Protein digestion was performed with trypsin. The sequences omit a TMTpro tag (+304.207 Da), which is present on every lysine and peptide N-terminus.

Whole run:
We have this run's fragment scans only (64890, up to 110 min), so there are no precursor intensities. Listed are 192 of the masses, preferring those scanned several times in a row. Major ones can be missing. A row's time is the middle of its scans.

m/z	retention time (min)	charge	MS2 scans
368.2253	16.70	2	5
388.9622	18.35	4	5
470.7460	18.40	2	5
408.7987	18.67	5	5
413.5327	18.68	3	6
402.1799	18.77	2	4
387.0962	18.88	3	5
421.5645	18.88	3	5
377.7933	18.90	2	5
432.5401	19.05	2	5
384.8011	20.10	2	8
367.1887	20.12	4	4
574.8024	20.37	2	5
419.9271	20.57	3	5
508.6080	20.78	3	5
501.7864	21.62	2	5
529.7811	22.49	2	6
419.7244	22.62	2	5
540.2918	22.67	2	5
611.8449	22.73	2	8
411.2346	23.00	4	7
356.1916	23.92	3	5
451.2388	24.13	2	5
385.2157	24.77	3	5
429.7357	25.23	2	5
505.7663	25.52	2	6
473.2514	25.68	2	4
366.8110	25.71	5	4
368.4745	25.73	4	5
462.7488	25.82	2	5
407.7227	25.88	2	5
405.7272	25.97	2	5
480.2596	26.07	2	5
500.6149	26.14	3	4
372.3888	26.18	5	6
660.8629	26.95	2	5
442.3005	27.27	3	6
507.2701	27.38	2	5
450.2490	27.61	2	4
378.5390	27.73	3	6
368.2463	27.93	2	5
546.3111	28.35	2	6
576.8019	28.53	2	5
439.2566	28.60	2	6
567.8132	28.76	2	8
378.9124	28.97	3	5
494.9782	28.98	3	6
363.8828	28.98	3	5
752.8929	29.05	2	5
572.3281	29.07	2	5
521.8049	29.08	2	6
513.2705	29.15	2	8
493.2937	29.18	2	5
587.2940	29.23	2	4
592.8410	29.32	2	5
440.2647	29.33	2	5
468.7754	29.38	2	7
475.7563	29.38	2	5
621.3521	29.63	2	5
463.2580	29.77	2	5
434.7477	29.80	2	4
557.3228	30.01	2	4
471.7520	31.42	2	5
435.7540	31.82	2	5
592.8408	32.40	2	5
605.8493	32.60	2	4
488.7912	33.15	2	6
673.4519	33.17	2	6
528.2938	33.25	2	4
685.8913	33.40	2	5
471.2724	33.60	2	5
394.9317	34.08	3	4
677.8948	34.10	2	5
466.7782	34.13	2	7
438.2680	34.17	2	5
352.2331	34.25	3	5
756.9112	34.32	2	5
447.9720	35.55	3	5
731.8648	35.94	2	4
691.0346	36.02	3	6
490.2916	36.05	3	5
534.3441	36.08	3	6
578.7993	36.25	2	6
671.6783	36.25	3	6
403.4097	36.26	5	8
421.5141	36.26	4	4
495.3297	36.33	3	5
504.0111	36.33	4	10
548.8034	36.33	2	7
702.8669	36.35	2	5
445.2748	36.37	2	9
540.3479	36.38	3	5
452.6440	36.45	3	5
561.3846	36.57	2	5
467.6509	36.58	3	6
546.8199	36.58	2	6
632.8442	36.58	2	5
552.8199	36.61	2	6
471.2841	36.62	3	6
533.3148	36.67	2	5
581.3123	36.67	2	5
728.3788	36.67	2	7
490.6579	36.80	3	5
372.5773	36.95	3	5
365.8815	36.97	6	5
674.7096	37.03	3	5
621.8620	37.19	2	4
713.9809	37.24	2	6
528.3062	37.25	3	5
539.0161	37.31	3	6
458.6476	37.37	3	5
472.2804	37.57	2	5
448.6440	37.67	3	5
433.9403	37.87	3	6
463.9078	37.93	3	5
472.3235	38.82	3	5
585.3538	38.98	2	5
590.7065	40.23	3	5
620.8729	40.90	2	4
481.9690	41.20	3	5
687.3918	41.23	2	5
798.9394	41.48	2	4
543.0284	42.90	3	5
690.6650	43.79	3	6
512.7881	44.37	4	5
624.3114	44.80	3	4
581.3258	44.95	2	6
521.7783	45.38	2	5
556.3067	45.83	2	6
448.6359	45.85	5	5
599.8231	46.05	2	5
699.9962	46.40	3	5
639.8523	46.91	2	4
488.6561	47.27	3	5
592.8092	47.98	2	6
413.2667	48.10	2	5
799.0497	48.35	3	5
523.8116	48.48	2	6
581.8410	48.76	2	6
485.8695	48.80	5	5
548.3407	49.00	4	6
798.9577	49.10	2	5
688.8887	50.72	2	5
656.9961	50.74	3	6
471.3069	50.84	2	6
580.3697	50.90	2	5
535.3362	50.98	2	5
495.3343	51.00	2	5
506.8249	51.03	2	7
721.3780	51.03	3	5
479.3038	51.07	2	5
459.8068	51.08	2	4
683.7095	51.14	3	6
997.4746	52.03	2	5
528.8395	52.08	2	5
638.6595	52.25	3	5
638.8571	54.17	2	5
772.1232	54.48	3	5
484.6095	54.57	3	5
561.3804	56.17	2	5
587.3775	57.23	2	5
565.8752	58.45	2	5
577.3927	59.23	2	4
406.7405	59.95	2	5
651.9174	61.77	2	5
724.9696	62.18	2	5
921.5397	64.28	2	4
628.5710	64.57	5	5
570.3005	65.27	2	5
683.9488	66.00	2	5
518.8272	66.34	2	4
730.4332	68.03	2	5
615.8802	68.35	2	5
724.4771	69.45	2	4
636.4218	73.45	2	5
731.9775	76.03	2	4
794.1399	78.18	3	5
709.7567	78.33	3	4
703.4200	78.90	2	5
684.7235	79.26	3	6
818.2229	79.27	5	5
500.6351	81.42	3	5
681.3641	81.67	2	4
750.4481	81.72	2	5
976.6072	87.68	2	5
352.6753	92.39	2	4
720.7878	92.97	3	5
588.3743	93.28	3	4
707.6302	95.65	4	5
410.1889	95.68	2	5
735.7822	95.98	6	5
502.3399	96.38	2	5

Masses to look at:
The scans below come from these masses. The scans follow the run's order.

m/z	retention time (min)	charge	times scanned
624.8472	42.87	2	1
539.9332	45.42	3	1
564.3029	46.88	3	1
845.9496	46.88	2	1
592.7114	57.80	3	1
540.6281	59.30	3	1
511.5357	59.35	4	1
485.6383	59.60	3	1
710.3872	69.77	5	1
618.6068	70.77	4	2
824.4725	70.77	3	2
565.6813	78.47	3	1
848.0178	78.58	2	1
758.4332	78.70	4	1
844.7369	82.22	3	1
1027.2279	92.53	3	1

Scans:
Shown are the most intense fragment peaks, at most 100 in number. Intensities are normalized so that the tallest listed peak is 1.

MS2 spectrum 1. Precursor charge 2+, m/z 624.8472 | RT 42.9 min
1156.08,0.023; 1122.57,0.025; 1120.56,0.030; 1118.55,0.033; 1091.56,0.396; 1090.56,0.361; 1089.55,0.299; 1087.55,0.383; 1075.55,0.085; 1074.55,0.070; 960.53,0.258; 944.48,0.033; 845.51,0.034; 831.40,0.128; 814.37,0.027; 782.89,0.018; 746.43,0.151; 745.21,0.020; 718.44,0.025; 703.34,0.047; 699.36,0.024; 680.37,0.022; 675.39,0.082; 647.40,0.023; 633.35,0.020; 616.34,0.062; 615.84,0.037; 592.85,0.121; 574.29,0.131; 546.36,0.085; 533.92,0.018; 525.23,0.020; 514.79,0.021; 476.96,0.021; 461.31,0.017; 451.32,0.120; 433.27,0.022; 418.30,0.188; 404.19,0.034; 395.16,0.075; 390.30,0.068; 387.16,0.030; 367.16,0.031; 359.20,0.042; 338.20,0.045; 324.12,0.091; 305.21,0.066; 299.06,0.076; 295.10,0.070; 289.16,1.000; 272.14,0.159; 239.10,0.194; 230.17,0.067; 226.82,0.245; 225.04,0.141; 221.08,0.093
ID: IQEAVDNR, probability 99%
Marked peaks: 289.16 = y2, 404.19 = y3, 574.29 = y5, 703.34 = y6, 831.40 = y7, 418.30 = b1, 546.36 = b2, 675.39 = b3, 746.43 = b4, 845.51 = b5, 960.53 = b6, 272.14 = y2-17, 387.16 = y3-17, 814.37 = y7-17, 390.30 = a1, 647.40 = a3, 718.44 = a4, 615.84 = p-18^2+, 616.34 = p-17^2+, 305.21 = whole tag

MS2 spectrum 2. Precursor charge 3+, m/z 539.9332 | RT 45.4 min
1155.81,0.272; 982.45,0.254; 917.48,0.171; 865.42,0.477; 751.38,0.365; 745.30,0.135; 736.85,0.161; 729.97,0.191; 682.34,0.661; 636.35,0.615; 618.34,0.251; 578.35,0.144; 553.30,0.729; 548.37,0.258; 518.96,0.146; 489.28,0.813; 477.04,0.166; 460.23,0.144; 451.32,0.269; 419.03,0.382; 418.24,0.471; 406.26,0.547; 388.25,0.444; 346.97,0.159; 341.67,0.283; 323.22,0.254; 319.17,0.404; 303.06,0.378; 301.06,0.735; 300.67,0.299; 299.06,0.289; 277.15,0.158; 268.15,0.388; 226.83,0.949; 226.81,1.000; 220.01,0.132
ID: TM(+15.99)EANDFAVGSR, probability 99%
Marked peaks: 319.17 = y3, 418.24 = y4, 489.28 = y5, 636.35 = y6, 751.38 = y7, 865.42 = y8, 406.26 = b1, 553.30 = b2, 682.34 = b3, 982.45 = b6, 618.34 = y6-18

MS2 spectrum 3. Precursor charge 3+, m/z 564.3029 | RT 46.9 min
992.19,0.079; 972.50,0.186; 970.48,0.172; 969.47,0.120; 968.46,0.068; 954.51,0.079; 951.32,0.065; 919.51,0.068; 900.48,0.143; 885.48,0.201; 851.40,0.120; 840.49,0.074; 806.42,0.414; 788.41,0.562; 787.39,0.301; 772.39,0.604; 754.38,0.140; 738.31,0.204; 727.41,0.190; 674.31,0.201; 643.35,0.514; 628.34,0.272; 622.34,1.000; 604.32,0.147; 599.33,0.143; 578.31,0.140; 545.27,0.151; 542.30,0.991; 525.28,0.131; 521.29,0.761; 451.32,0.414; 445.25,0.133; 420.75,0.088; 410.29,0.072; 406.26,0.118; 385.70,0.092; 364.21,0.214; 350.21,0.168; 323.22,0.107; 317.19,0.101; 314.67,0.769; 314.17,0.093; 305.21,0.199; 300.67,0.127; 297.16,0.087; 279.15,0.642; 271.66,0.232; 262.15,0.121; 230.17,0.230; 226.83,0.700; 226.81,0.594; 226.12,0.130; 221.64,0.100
ID: TDTPSLETPQAAR, probability 99%
Marked peaks: 317.19 = y3, 445.25 = y4, 542.30 = y5, 271.66 = y5^2+, 643.35 = y6, 772.39 = y7, 885.48 = y8, 972.50 = y9, 406.26 = b1, 521.29 = b2, 622.34 = b3, 806.42 = b5, 919.51 = b6, 525.28 = y5-17, 754.38 = y7-18, 604.32 = b3-18, 788.41 = b5-18, 226.12 = internal PQ, 297.16 = internal PQA, 305.21 = whole tag

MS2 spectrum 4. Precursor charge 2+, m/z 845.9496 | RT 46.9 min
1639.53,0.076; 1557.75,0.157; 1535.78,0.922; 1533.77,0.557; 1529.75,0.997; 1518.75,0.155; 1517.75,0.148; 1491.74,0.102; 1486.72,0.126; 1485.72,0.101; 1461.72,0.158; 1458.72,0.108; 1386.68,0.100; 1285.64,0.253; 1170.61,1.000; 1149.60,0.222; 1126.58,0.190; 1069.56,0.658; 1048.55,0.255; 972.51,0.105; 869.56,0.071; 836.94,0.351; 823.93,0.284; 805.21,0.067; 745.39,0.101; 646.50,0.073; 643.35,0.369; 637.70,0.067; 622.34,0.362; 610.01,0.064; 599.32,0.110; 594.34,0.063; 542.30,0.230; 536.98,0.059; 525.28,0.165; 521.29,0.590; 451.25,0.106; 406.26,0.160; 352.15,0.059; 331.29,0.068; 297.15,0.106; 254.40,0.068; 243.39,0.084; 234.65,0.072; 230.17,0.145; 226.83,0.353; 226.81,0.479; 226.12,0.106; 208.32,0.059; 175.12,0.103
The same neutral mass as scan 3, in a different charge state and at about the same time. Recurring here: that scan's b1, b2, b3, y5, y6 and y9.
ID: TDTPSLETPQAAR, probability 99%
Marked peaks: 175.12 = y1, 542.30 = y5, 643.35 = y6, 972.51 = y9, 1069.56 = y10, 1170.61 = y11, 1285.64 = y12, 406.26 = b1, 521.29 = b2, 622.34 = b3, 1048.55 = b7, 1149.60 = b8, 525.28 = y5-17, 594.34 = a3, 836.94 = p-18^2+, 226.12 = internal PQ, 297.15 = internal PQA

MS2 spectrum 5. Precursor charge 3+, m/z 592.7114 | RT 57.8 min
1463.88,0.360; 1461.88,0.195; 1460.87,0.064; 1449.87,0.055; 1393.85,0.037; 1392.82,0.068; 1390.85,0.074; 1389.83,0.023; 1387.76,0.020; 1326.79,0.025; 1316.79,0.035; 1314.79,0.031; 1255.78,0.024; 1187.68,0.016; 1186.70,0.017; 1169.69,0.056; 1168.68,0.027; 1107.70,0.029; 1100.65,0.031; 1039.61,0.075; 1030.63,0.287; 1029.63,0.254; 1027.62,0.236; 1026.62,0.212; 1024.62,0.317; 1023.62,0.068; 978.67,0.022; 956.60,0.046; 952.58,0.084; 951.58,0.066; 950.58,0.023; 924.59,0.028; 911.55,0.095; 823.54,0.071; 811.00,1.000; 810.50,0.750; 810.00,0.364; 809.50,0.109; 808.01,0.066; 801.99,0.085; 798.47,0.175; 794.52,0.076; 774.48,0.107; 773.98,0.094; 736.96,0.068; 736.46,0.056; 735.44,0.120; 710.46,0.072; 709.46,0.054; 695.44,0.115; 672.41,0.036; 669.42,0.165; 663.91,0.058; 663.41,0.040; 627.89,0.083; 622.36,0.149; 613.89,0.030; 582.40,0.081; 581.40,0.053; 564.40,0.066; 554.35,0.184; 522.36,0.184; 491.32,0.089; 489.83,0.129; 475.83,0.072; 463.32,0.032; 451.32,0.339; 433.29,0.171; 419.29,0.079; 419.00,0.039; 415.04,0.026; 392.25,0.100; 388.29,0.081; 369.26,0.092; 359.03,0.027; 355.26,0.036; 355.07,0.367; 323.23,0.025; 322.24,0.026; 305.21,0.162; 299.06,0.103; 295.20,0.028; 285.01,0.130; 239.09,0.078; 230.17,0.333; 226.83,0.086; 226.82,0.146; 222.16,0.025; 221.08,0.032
ID: KQIEFAK, probability 65%; else KQLEFAK, probability 35%
Leucine and isoleucine cannot be told apart here.
Marked peaks, assuming the first: 451.32 = y1, 522.36 = y2, 669.42 = y3, 798.47 = y4, 911.55 = y5, 1039.61 = y6, 369.26 = b1^2+, 433.29 = b2^2+, 978.67 = b3, 489.83 = b3^2+, 1107.70 = b4, 554.35 = b4^2+, 627.89 = b5^2+, 663.41 = b6^2+, 305.21 = whole tag, 663.91 = b6^2+ isotope

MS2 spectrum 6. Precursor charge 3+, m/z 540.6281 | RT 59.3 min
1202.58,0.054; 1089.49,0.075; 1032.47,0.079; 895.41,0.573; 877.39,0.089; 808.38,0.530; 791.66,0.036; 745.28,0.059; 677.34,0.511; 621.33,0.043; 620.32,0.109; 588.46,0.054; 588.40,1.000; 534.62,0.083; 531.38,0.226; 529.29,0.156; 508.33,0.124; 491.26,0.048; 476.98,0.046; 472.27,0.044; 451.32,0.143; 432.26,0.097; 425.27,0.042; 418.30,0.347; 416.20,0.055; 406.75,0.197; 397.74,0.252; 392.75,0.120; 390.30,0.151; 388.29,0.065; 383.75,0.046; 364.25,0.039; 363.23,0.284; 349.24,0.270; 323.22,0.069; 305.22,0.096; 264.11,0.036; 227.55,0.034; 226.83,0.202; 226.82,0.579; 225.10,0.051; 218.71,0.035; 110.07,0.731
ID: LLGHSMGGMVASR, probability 99%
Marked peaks: 432.26 = y4, 620.32 = y6, 677.34 = y7, 808.38 = y8, 895.41 = y9, 1032.47 = y10, 1089.49 = y11, 1202.58 = y12, 418.30 = b1, 531.38 = b2, 588.40 = b3, 363.23 = b4^2+, 406.75 = b5^2+, 472.27 = b6^2+, 529.29 = b8^2+, 877.39 = y9-18, 397.74 = b5-18^2+, 390.30 = a1, 534.62 = p-18^3+, 225.10 = internal HS, 110.07 = imm(H), 305.22 = whole tag

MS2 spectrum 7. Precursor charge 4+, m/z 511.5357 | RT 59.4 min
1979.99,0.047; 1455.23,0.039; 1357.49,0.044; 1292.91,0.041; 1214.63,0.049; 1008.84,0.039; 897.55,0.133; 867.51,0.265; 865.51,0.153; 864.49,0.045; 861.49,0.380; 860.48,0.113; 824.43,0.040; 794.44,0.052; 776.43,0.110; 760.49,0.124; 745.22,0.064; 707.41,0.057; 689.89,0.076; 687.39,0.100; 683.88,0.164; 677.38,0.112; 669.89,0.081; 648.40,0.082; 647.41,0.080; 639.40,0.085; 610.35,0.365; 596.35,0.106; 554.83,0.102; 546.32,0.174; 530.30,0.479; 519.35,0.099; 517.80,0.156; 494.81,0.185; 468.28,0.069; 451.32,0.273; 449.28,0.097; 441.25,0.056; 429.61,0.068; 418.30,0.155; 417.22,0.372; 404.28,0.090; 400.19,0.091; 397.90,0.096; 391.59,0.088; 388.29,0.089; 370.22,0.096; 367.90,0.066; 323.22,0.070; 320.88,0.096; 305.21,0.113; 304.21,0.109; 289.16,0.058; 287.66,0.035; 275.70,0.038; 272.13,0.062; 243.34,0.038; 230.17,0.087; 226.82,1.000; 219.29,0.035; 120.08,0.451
ID: ITQLHHGQFFLQNR, probability 99%
Marked peaks: 289.16 = y2, 417.22 = y3, 530.30 = y4, 677.38 = y5, 824.43 = y6, 418.30 = b1, 519.35 = b2, 647.41 = b3, 760.49 = b4, 897.55 = b5, 449.28 = b5^2+, 517.80 = b6^2+, 546.32 = b7^2+, 610.35 = b8^2+, 683.88 = b9^2+, 272.13 = y2-17, 400.19 = y3-17, 120.08 = imm(F), 305.21 = whole tag

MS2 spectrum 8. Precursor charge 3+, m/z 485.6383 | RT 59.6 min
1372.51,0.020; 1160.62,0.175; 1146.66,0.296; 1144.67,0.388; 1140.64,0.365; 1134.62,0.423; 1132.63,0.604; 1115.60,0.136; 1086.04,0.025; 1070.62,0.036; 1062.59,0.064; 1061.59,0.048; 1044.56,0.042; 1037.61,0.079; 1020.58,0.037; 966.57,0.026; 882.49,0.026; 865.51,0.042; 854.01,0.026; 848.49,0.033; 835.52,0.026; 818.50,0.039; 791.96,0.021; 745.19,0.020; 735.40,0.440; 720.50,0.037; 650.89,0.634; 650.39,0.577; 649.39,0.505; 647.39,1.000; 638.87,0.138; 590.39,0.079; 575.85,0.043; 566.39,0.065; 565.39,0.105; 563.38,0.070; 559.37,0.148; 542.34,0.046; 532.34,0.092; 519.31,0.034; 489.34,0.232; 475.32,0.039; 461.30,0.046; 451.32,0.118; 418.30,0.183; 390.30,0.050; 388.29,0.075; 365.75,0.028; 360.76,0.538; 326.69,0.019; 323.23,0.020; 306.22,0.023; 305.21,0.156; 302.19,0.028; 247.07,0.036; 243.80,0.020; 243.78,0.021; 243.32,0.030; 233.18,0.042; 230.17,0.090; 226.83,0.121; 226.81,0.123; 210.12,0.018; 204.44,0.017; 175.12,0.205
ID: LAMDLKR, probability 99%
Marked peaks: 175.12 = y1, 720.50 = y3, 360.76 = y3^2+, 966.57 = y5, 1037.61 = y6, 519.31 = y6^2+, 418.30 = b1, 489.34 = b2, 735.40 = b4, 848.49 = b5, 590.39 = y2-17, 818.50 = y4-17, 1020.58 = y6-17, 390.30 = a1, 305.21 = whole tag

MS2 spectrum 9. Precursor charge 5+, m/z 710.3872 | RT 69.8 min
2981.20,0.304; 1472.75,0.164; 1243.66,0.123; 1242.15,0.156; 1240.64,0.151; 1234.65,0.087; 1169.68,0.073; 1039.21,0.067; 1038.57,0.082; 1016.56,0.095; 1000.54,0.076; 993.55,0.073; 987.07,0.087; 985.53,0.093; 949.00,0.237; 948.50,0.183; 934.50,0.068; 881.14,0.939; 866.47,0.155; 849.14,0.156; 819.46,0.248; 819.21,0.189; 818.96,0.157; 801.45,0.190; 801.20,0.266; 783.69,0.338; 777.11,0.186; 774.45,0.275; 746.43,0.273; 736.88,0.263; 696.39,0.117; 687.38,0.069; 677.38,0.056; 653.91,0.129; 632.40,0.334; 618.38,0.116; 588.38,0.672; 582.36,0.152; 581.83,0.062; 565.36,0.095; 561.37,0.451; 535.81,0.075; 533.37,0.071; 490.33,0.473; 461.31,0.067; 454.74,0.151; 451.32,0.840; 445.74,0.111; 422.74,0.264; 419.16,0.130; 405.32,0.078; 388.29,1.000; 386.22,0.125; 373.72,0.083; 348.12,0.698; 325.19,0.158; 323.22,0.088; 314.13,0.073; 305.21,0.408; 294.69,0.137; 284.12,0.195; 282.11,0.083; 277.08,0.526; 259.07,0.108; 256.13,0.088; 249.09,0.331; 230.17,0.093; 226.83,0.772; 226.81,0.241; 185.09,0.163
ID: none found

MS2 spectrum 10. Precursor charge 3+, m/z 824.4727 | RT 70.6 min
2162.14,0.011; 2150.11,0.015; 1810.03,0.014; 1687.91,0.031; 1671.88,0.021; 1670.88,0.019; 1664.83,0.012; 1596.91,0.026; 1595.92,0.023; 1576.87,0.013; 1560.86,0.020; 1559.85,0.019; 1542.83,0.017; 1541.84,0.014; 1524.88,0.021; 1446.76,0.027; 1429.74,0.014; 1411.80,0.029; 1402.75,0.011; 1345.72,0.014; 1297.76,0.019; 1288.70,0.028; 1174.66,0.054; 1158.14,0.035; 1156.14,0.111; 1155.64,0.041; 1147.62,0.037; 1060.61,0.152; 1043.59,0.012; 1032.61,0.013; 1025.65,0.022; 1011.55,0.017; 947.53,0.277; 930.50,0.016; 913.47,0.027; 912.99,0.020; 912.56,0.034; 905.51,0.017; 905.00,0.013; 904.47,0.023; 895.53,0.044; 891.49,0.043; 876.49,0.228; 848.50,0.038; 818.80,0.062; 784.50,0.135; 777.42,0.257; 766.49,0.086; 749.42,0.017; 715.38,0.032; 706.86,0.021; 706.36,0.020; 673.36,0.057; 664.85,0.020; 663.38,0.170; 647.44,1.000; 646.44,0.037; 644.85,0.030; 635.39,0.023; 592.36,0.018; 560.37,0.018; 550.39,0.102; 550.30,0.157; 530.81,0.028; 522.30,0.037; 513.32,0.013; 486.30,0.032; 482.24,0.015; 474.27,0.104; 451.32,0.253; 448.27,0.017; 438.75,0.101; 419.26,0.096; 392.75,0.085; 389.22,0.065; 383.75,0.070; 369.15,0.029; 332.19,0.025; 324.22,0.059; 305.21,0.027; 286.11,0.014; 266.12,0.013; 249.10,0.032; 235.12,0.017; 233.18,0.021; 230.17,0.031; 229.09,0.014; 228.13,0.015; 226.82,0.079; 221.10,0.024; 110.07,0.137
ID: NMINVALNNGTLQHPVK, probability 99%
Marked peaks: 451.32 = y1, 550.39 = y2, 647.44 = y3, 324.22 = y3^2+, 784.50 = y4, 392.75 = y4^2+, 912.56 = y5, 1025.65 = y6, 513.32 = y6^2+, 592.36 = y8^2+, 1297.76 = y9, 1411.80 = y10, 1524.88 = y11, 1595.92 = y12, 419.26 = b1, 550.30 = b2, 663.38 = b3, 777.42 = b4, 876.49 = b5, 947.53 = b6, 1060.61 = b7, 1174.66 = b8, 1288.70 = b9, 1345.72 = b10, 1446.76 = b11, 1559.85 = b12, 1687.91 = b13, 912.99 = b14^2+, 766.49 = y4-18, 895.53 = y5-17, 448.27 = y5-17^2+, 930.50 = b6-17, 1043.59 = b7-17, 1429.74 = b11-17, 1541.84 = b12-18, 1542.83 = b12-17, 1670.88 = b13-17, 904.47 = b14-17^2+, 522.30 = a2, 635.39 = a3, 848.50 = a5, 1032.61 = a7, 818.80 = p-17^3+, 228.13 = internal IN, 229.09 = internal NN, 235.12 = internal HP, 266.12 = internal QH, 286.11 = internal NNG, 110.07 = imm(H), 305.21 = whole tag, 1560.86 = b12 isotope, 1596.91 = y12 isotope, 1671.88 = b13-17 isotope

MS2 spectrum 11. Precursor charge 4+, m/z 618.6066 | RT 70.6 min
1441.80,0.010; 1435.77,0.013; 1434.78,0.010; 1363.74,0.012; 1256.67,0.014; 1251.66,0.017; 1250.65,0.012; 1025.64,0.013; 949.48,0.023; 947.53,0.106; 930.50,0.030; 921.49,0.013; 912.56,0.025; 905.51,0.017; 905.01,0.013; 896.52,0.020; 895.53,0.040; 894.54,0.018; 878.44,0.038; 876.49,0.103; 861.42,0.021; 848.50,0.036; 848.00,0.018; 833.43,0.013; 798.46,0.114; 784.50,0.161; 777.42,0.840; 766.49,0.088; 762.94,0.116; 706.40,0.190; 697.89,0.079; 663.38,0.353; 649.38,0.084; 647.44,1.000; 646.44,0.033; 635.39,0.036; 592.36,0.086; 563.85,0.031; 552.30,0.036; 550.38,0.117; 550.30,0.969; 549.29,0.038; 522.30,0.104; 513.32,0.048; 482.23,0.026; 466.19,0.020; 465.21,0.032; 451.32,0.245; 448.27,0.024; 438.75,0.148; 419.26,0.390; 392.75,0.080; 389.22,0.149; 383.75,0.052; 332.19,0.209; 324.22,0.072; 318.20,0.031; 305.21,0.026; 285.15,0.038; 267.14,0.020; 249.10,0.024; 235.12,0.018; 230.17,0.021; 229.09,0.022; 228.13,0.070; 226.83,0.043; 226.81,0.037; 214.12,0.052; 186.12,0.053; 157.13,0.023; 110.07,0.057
The same neutral mass as scan 10, at another charge and at about the same time. The peaks in common include that scan's y3, y3^2+, y4, y4^2+, y5, y6, y6^2+ and y8^2+.
ID: NMINVALNNGTLQHPVK, probability 99%
Marked peaks: 451.32 = y1, 647.44 = y3, 324.22 = y3^2+, 784.50 = y4, 392.75 = y4^2+, 912.56 = y5, 1025.64 = y6, 513.32 = y6^2+, 563.85 = y7^2+, 592.36 = y8^2+, 649.38 = y9^2+, 706.40 = y10^2+, 762.94 = y11^2+, 798.46 = y12^2+, 848.00 = y13^2+, 905.01 = y14^2+, 419.26 = b1, 550.30 = b2, 663.38 = b3, 777.42 = b4, 876.49 = b5, 947.53 = b6, 766.49 = y4-18, 895.53 = y5-17, 448.27 = y5-17^2+, 697.89 = y10-17^2+, 930.50 = b6-17, 522.30 = a2, 635.39 = a3, 848.50 = a5, 186.12 = internal NV-28, 214.12 = internal NV, 228.13 = internal IN, 229.09 = internal NN, 235.12 = internal HP, 285.15 = internal NVA, 110.07 = imm(H), 305.21 = whole tag, 905.51 = y14^2+ isotope

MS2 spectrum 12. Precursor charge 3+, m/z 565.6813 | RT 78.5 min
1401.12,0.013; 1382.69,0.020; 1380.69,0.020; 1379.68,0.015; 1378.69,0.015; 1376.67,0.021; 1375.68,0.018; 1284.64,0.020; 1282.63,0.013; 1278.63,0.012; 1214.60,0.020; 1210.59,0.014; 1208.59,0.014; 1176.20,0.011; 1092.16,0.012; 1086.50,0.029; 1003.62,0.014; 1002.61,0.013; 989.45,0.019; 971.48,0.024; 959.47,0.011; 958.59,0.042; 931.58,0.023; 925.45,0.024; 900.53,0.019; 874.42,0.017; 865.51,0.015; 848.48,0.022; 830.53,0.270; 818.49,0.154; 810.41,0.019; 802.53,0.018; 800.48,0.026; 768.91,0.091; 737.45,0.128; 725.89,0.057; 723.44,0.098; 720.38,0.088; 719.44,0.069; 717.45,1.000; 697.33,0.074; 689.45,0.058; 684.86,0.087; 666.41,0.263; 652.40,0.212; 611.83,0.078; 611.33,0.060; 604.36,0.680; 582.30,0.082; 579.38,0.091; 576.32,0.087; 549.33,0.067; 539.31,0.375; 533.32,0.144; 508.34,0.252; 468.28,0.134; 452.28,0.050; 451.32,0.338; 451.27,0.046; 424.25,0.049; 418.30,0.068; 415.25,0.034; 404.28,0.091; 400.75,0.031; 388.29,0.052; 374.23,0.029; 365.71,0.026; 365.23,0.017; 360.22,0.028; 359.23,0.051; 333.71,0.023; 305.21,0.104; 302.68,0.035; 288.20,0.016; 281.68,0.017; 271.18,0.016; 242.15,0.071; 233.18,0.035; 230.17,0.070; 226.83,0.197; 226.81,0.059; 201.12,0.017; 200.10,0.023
ID: VEALLQATGGK, probability 99%
Marked peaks: 451.32 = y1, 508.34 = y2, 666.41 = y4, 333.71 = y4^2+, 737.45 = y5, 865.51 = y6, 404.28 = b1, 533.32 = b2, 604.36 = b3, 717.45 = b4, 830.53 = b5, 958.59 = b6, 719.44 = y5-18, 360.22 = y5-18^2+, 848.48 = y6-17, 424.25 = y6-18^2+, 689.45 = a4, 802.53 = a5, 200.10 = internal QA, 242.15 = internal LQ, 305.21 = whole tag

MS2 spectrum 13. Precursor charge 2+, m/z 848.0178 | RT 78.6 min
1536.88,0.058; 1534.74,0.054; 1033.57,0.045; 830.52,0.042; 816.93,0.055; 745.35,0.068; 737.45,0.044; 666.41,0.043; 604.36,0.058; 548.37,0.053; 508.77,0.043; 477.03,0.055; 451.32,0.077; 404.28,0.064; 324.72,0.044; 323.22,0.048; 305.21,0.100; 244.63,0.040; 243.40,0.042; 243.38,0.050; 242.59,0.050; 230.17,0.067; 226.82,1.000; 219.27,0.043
The same neutral mass as scan 12, in a different charge state and at about the same time. Shared peaks include that scan's b1, b3, y1, y4 and y5.
ID: VEALLQATGGK, probability 90%
Marked peaks: 451.32 = y1, 666.41 = y4, 737.45 = y5, 404.28 = b1, 604.36 = b3, 305.21 = whole tag

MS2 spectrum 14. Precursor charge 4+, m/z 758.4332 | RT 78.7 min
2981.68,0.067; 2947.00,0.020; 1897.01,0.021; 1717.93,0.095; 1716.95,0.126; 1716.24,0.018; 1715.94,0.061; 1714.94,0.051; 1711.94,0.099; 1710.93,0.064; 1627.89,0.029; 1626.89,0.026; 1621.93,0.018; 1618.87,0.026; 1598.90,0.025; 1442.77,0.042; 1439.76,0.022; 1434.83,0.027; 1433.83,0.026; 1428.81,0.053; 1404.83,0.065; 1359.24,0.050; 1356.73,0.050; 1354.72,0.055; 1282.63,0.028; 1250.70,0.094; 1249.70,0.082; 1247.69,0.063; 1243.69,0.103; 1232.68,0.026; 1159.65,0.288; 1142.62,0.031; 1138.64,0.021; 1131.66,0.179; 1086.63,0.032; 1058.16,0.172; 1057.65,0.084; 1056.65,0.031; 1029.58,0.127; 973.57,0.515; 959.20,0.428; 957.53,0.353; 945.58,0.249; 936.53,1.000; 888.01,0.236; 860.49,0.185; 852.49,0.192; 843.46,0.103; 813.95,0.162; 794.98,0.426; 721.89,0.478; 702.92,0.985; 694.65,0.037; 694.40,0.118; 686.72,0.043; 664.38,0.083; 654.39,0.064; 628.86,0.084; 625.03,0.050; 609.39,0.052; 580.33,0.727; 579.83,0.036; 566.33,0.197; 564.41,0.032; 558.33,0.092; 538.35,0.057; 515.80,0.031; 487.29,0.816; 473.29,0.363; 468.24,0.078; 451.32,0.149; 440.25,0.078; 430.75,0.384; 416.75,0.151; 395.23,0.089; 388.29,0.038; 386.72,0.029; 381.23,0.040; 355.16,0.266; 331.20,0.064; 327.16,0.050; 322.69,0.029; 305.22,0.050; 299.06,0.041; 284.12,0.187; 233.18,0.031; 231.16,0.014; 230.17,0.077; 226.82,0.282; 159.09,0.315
ID: RAEQAIWPADALPGIRPQFASK, probability 99%
Marked peaks: 451.32 = y1, 538.35 = y2, 609.39 = y3, 654.39 = y9^2+, 1404.83 = y10, 702.92 = y10^2+, 794.98 = y12^2+, 852.49 = y13^2+, 888.01 = y14^2+, 936.53 = y15^2+, 1029.58 = y16^2+, 686.72 = y16^3+, 231.16 = b1^2+, 331.20 = b3^2+, 395.23 = b4^2+, 860.49 = b5, 430.75 = b5^2+, 973.57 = b6, 487.29 = b6^2+, 1159.65 = b7, 580.33 = b7^2+, 628.86 = b8^2+, 664.38 = b9^2+, 1442.77 = b10, 721.89 = b10^2+, 1626.89 = b12, 813.95 = b12^2+, 694.40 = y10-17^2+, 322.69 = b3-17^2+, 386.72 = b4-17^2+, 843.46 = b5-17, 1142.62 = b7-17, 945.58 = a6, 1131.66 = a7, 1598.90 = a12, 284.12 = internal PAD, 355.16 = internal PADA, 468.24 = internal PADAL, 159.09 = imm(W), 305.22 = whole tag, 1627.89 = b12 isotope

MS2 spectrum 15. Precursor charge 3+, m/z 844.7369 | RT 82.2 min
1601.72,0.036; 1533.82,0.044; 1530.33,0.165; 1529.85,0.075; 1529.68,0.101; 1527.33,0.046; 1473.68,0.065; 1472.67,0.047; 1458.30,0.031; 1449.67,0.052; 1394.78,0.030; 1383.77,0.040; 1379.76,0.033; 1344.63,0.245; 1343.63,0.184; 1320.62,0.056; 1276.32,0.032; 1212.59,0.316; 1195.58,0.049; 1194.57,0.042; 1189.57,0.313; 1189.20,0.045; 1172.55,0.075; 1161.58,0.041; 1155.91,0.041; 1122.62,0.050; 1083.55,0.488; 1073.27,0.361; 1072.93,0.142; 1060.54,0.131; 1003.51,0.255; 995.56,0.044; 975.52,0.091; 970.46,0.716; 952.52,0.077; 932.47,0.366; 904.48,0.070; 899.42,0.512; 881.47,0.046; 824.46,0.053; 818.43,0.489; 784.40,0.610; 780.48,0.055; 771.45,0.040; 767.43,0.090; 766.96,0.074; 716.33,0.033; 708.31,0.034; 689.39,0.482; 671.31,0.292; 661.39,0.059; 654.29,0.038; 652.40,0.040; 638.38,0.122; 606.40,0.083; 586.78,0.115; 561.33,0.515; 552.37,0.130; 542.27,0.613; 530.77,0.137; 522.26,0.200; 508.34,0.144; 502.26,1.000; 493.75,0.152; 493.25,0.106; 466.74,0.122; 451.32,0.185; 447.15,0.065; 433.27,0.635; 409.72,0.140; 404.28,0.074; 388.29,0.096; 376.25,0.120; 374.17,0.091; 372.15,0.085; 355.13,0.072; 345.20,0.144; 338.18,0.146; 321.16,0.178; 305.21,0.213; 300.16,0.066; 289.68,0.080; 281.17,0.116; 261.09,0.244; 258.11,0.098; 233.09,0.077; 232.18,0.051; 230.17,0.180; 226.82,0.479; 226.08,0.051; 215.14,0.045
ID: QQQENAGEMELADLEGFYR, probability 99%
Marked peaks: 338.18 = y2, 542.27 = y4, 671.31 = y5, 784.40 = y6, 899.42 = y7, 970.46 = y8, 1083.55 = y9, 1212.59 = y10, 1343.63 = y11, 1472.67 = y12, 1529.68 = y13, 433.27 = b1, 561.33 = b2, 689.39 = b3, 818.43 = b4, 932.47 = b5, 1003.51 = b6, 1060.54 = b7, 1189.57 = b8, 1320.62 = b9, 1449.67 = b10, 321.16 = y2-17, 654.29 = y5-17, 1194.57 = y10-18, 1172.55 = b8-17, 661.39 = a3, 904.48 = a5, 975.52 = a6, 1161.58 = a8, 233.09 = internal EM-28, 258.11 = internal QE, 261.09 = internal EM, 300.16 = internal LAD, 372.15 = internal QEN, 374.17 = internal MEL, 447.15 = internal GEME, 305.21 = whole tag, 1195.58 = y10-18 isotope, 1344.63 = y11 isotope, 1473.68 = y12 isotope

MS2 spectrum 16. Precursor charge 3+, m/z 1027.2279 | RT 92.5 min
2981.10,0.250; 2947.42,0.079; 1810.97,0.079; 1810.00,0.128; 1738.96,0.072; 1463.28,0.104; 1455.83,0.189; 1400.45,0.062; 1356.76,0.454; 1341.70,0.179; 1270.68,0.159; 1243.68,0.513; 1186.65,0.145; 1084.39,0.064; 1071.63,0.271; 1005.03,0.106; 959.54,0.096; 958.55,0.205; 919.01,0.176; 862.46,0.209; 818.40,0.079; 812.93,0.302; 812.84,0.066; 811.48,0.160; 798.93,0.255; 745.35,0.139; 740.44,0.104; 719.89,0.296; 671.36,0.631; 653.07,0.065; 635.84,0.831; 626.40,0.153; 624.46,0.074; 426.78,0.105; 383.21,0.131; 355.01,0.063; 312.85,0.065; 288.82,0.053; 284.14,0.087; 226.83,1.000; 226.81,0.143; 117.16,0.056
ID: KDESSDAPWVLGDLFANPLLQR, probability 99%
Marked peaks: 626.40 = y5, 740.44 = y6, 811.48 = y7, 958.55 = y8, 1071.63 = y9, 1186.65 = y10, 1243.68 = y11, 1356.76 = y12, 1455.83 = y13, 1738.96 = y15, 1810.00 = y16, 426.78 = b2^2+, 1270.68 = b6, 635.84 = b6^2+, 1341.70 = b7, 671.36 = b7^2+, 719.89 = b8^2+, 812.93 = b9^2+, 862.46 = b10^2+, 919.01 = b11^2+, 1005.03 = b13^2+, 284.14 = internal PW, 383.21 = internal PWV

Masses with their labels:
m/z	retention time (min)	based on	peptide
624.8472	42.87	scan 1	IQEAVDNR
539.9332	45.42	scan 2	TM(+15.99)EANDFAVGSR
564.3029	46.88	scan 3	TDTPSLETPQAAR
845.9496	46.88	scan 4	TDTPSLETPQAAR
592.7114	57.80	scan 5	KQIEFAK (I or L uncertain)
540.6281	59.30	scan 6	LLGHSMGGMVASR
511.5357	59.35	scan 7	ITQLHHGQFFLQNR
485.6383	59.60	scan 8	LAMDLKR
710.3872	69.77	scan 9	no label
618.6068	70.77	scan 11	NMINVALNNGTLQHPVK
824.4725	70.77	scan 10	NMINVALNNGTLQHPVK
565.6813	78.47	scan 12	VEALLQATGGK
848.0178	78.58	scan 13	VEALLQATGGK
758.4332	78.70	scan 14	RAEQAIWPADALPGIRPQFASK
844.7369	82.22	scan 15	QQQENAGEMELADLEGFYR
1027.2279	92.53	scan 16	KDESSDAPWVLGDLFANPLLQR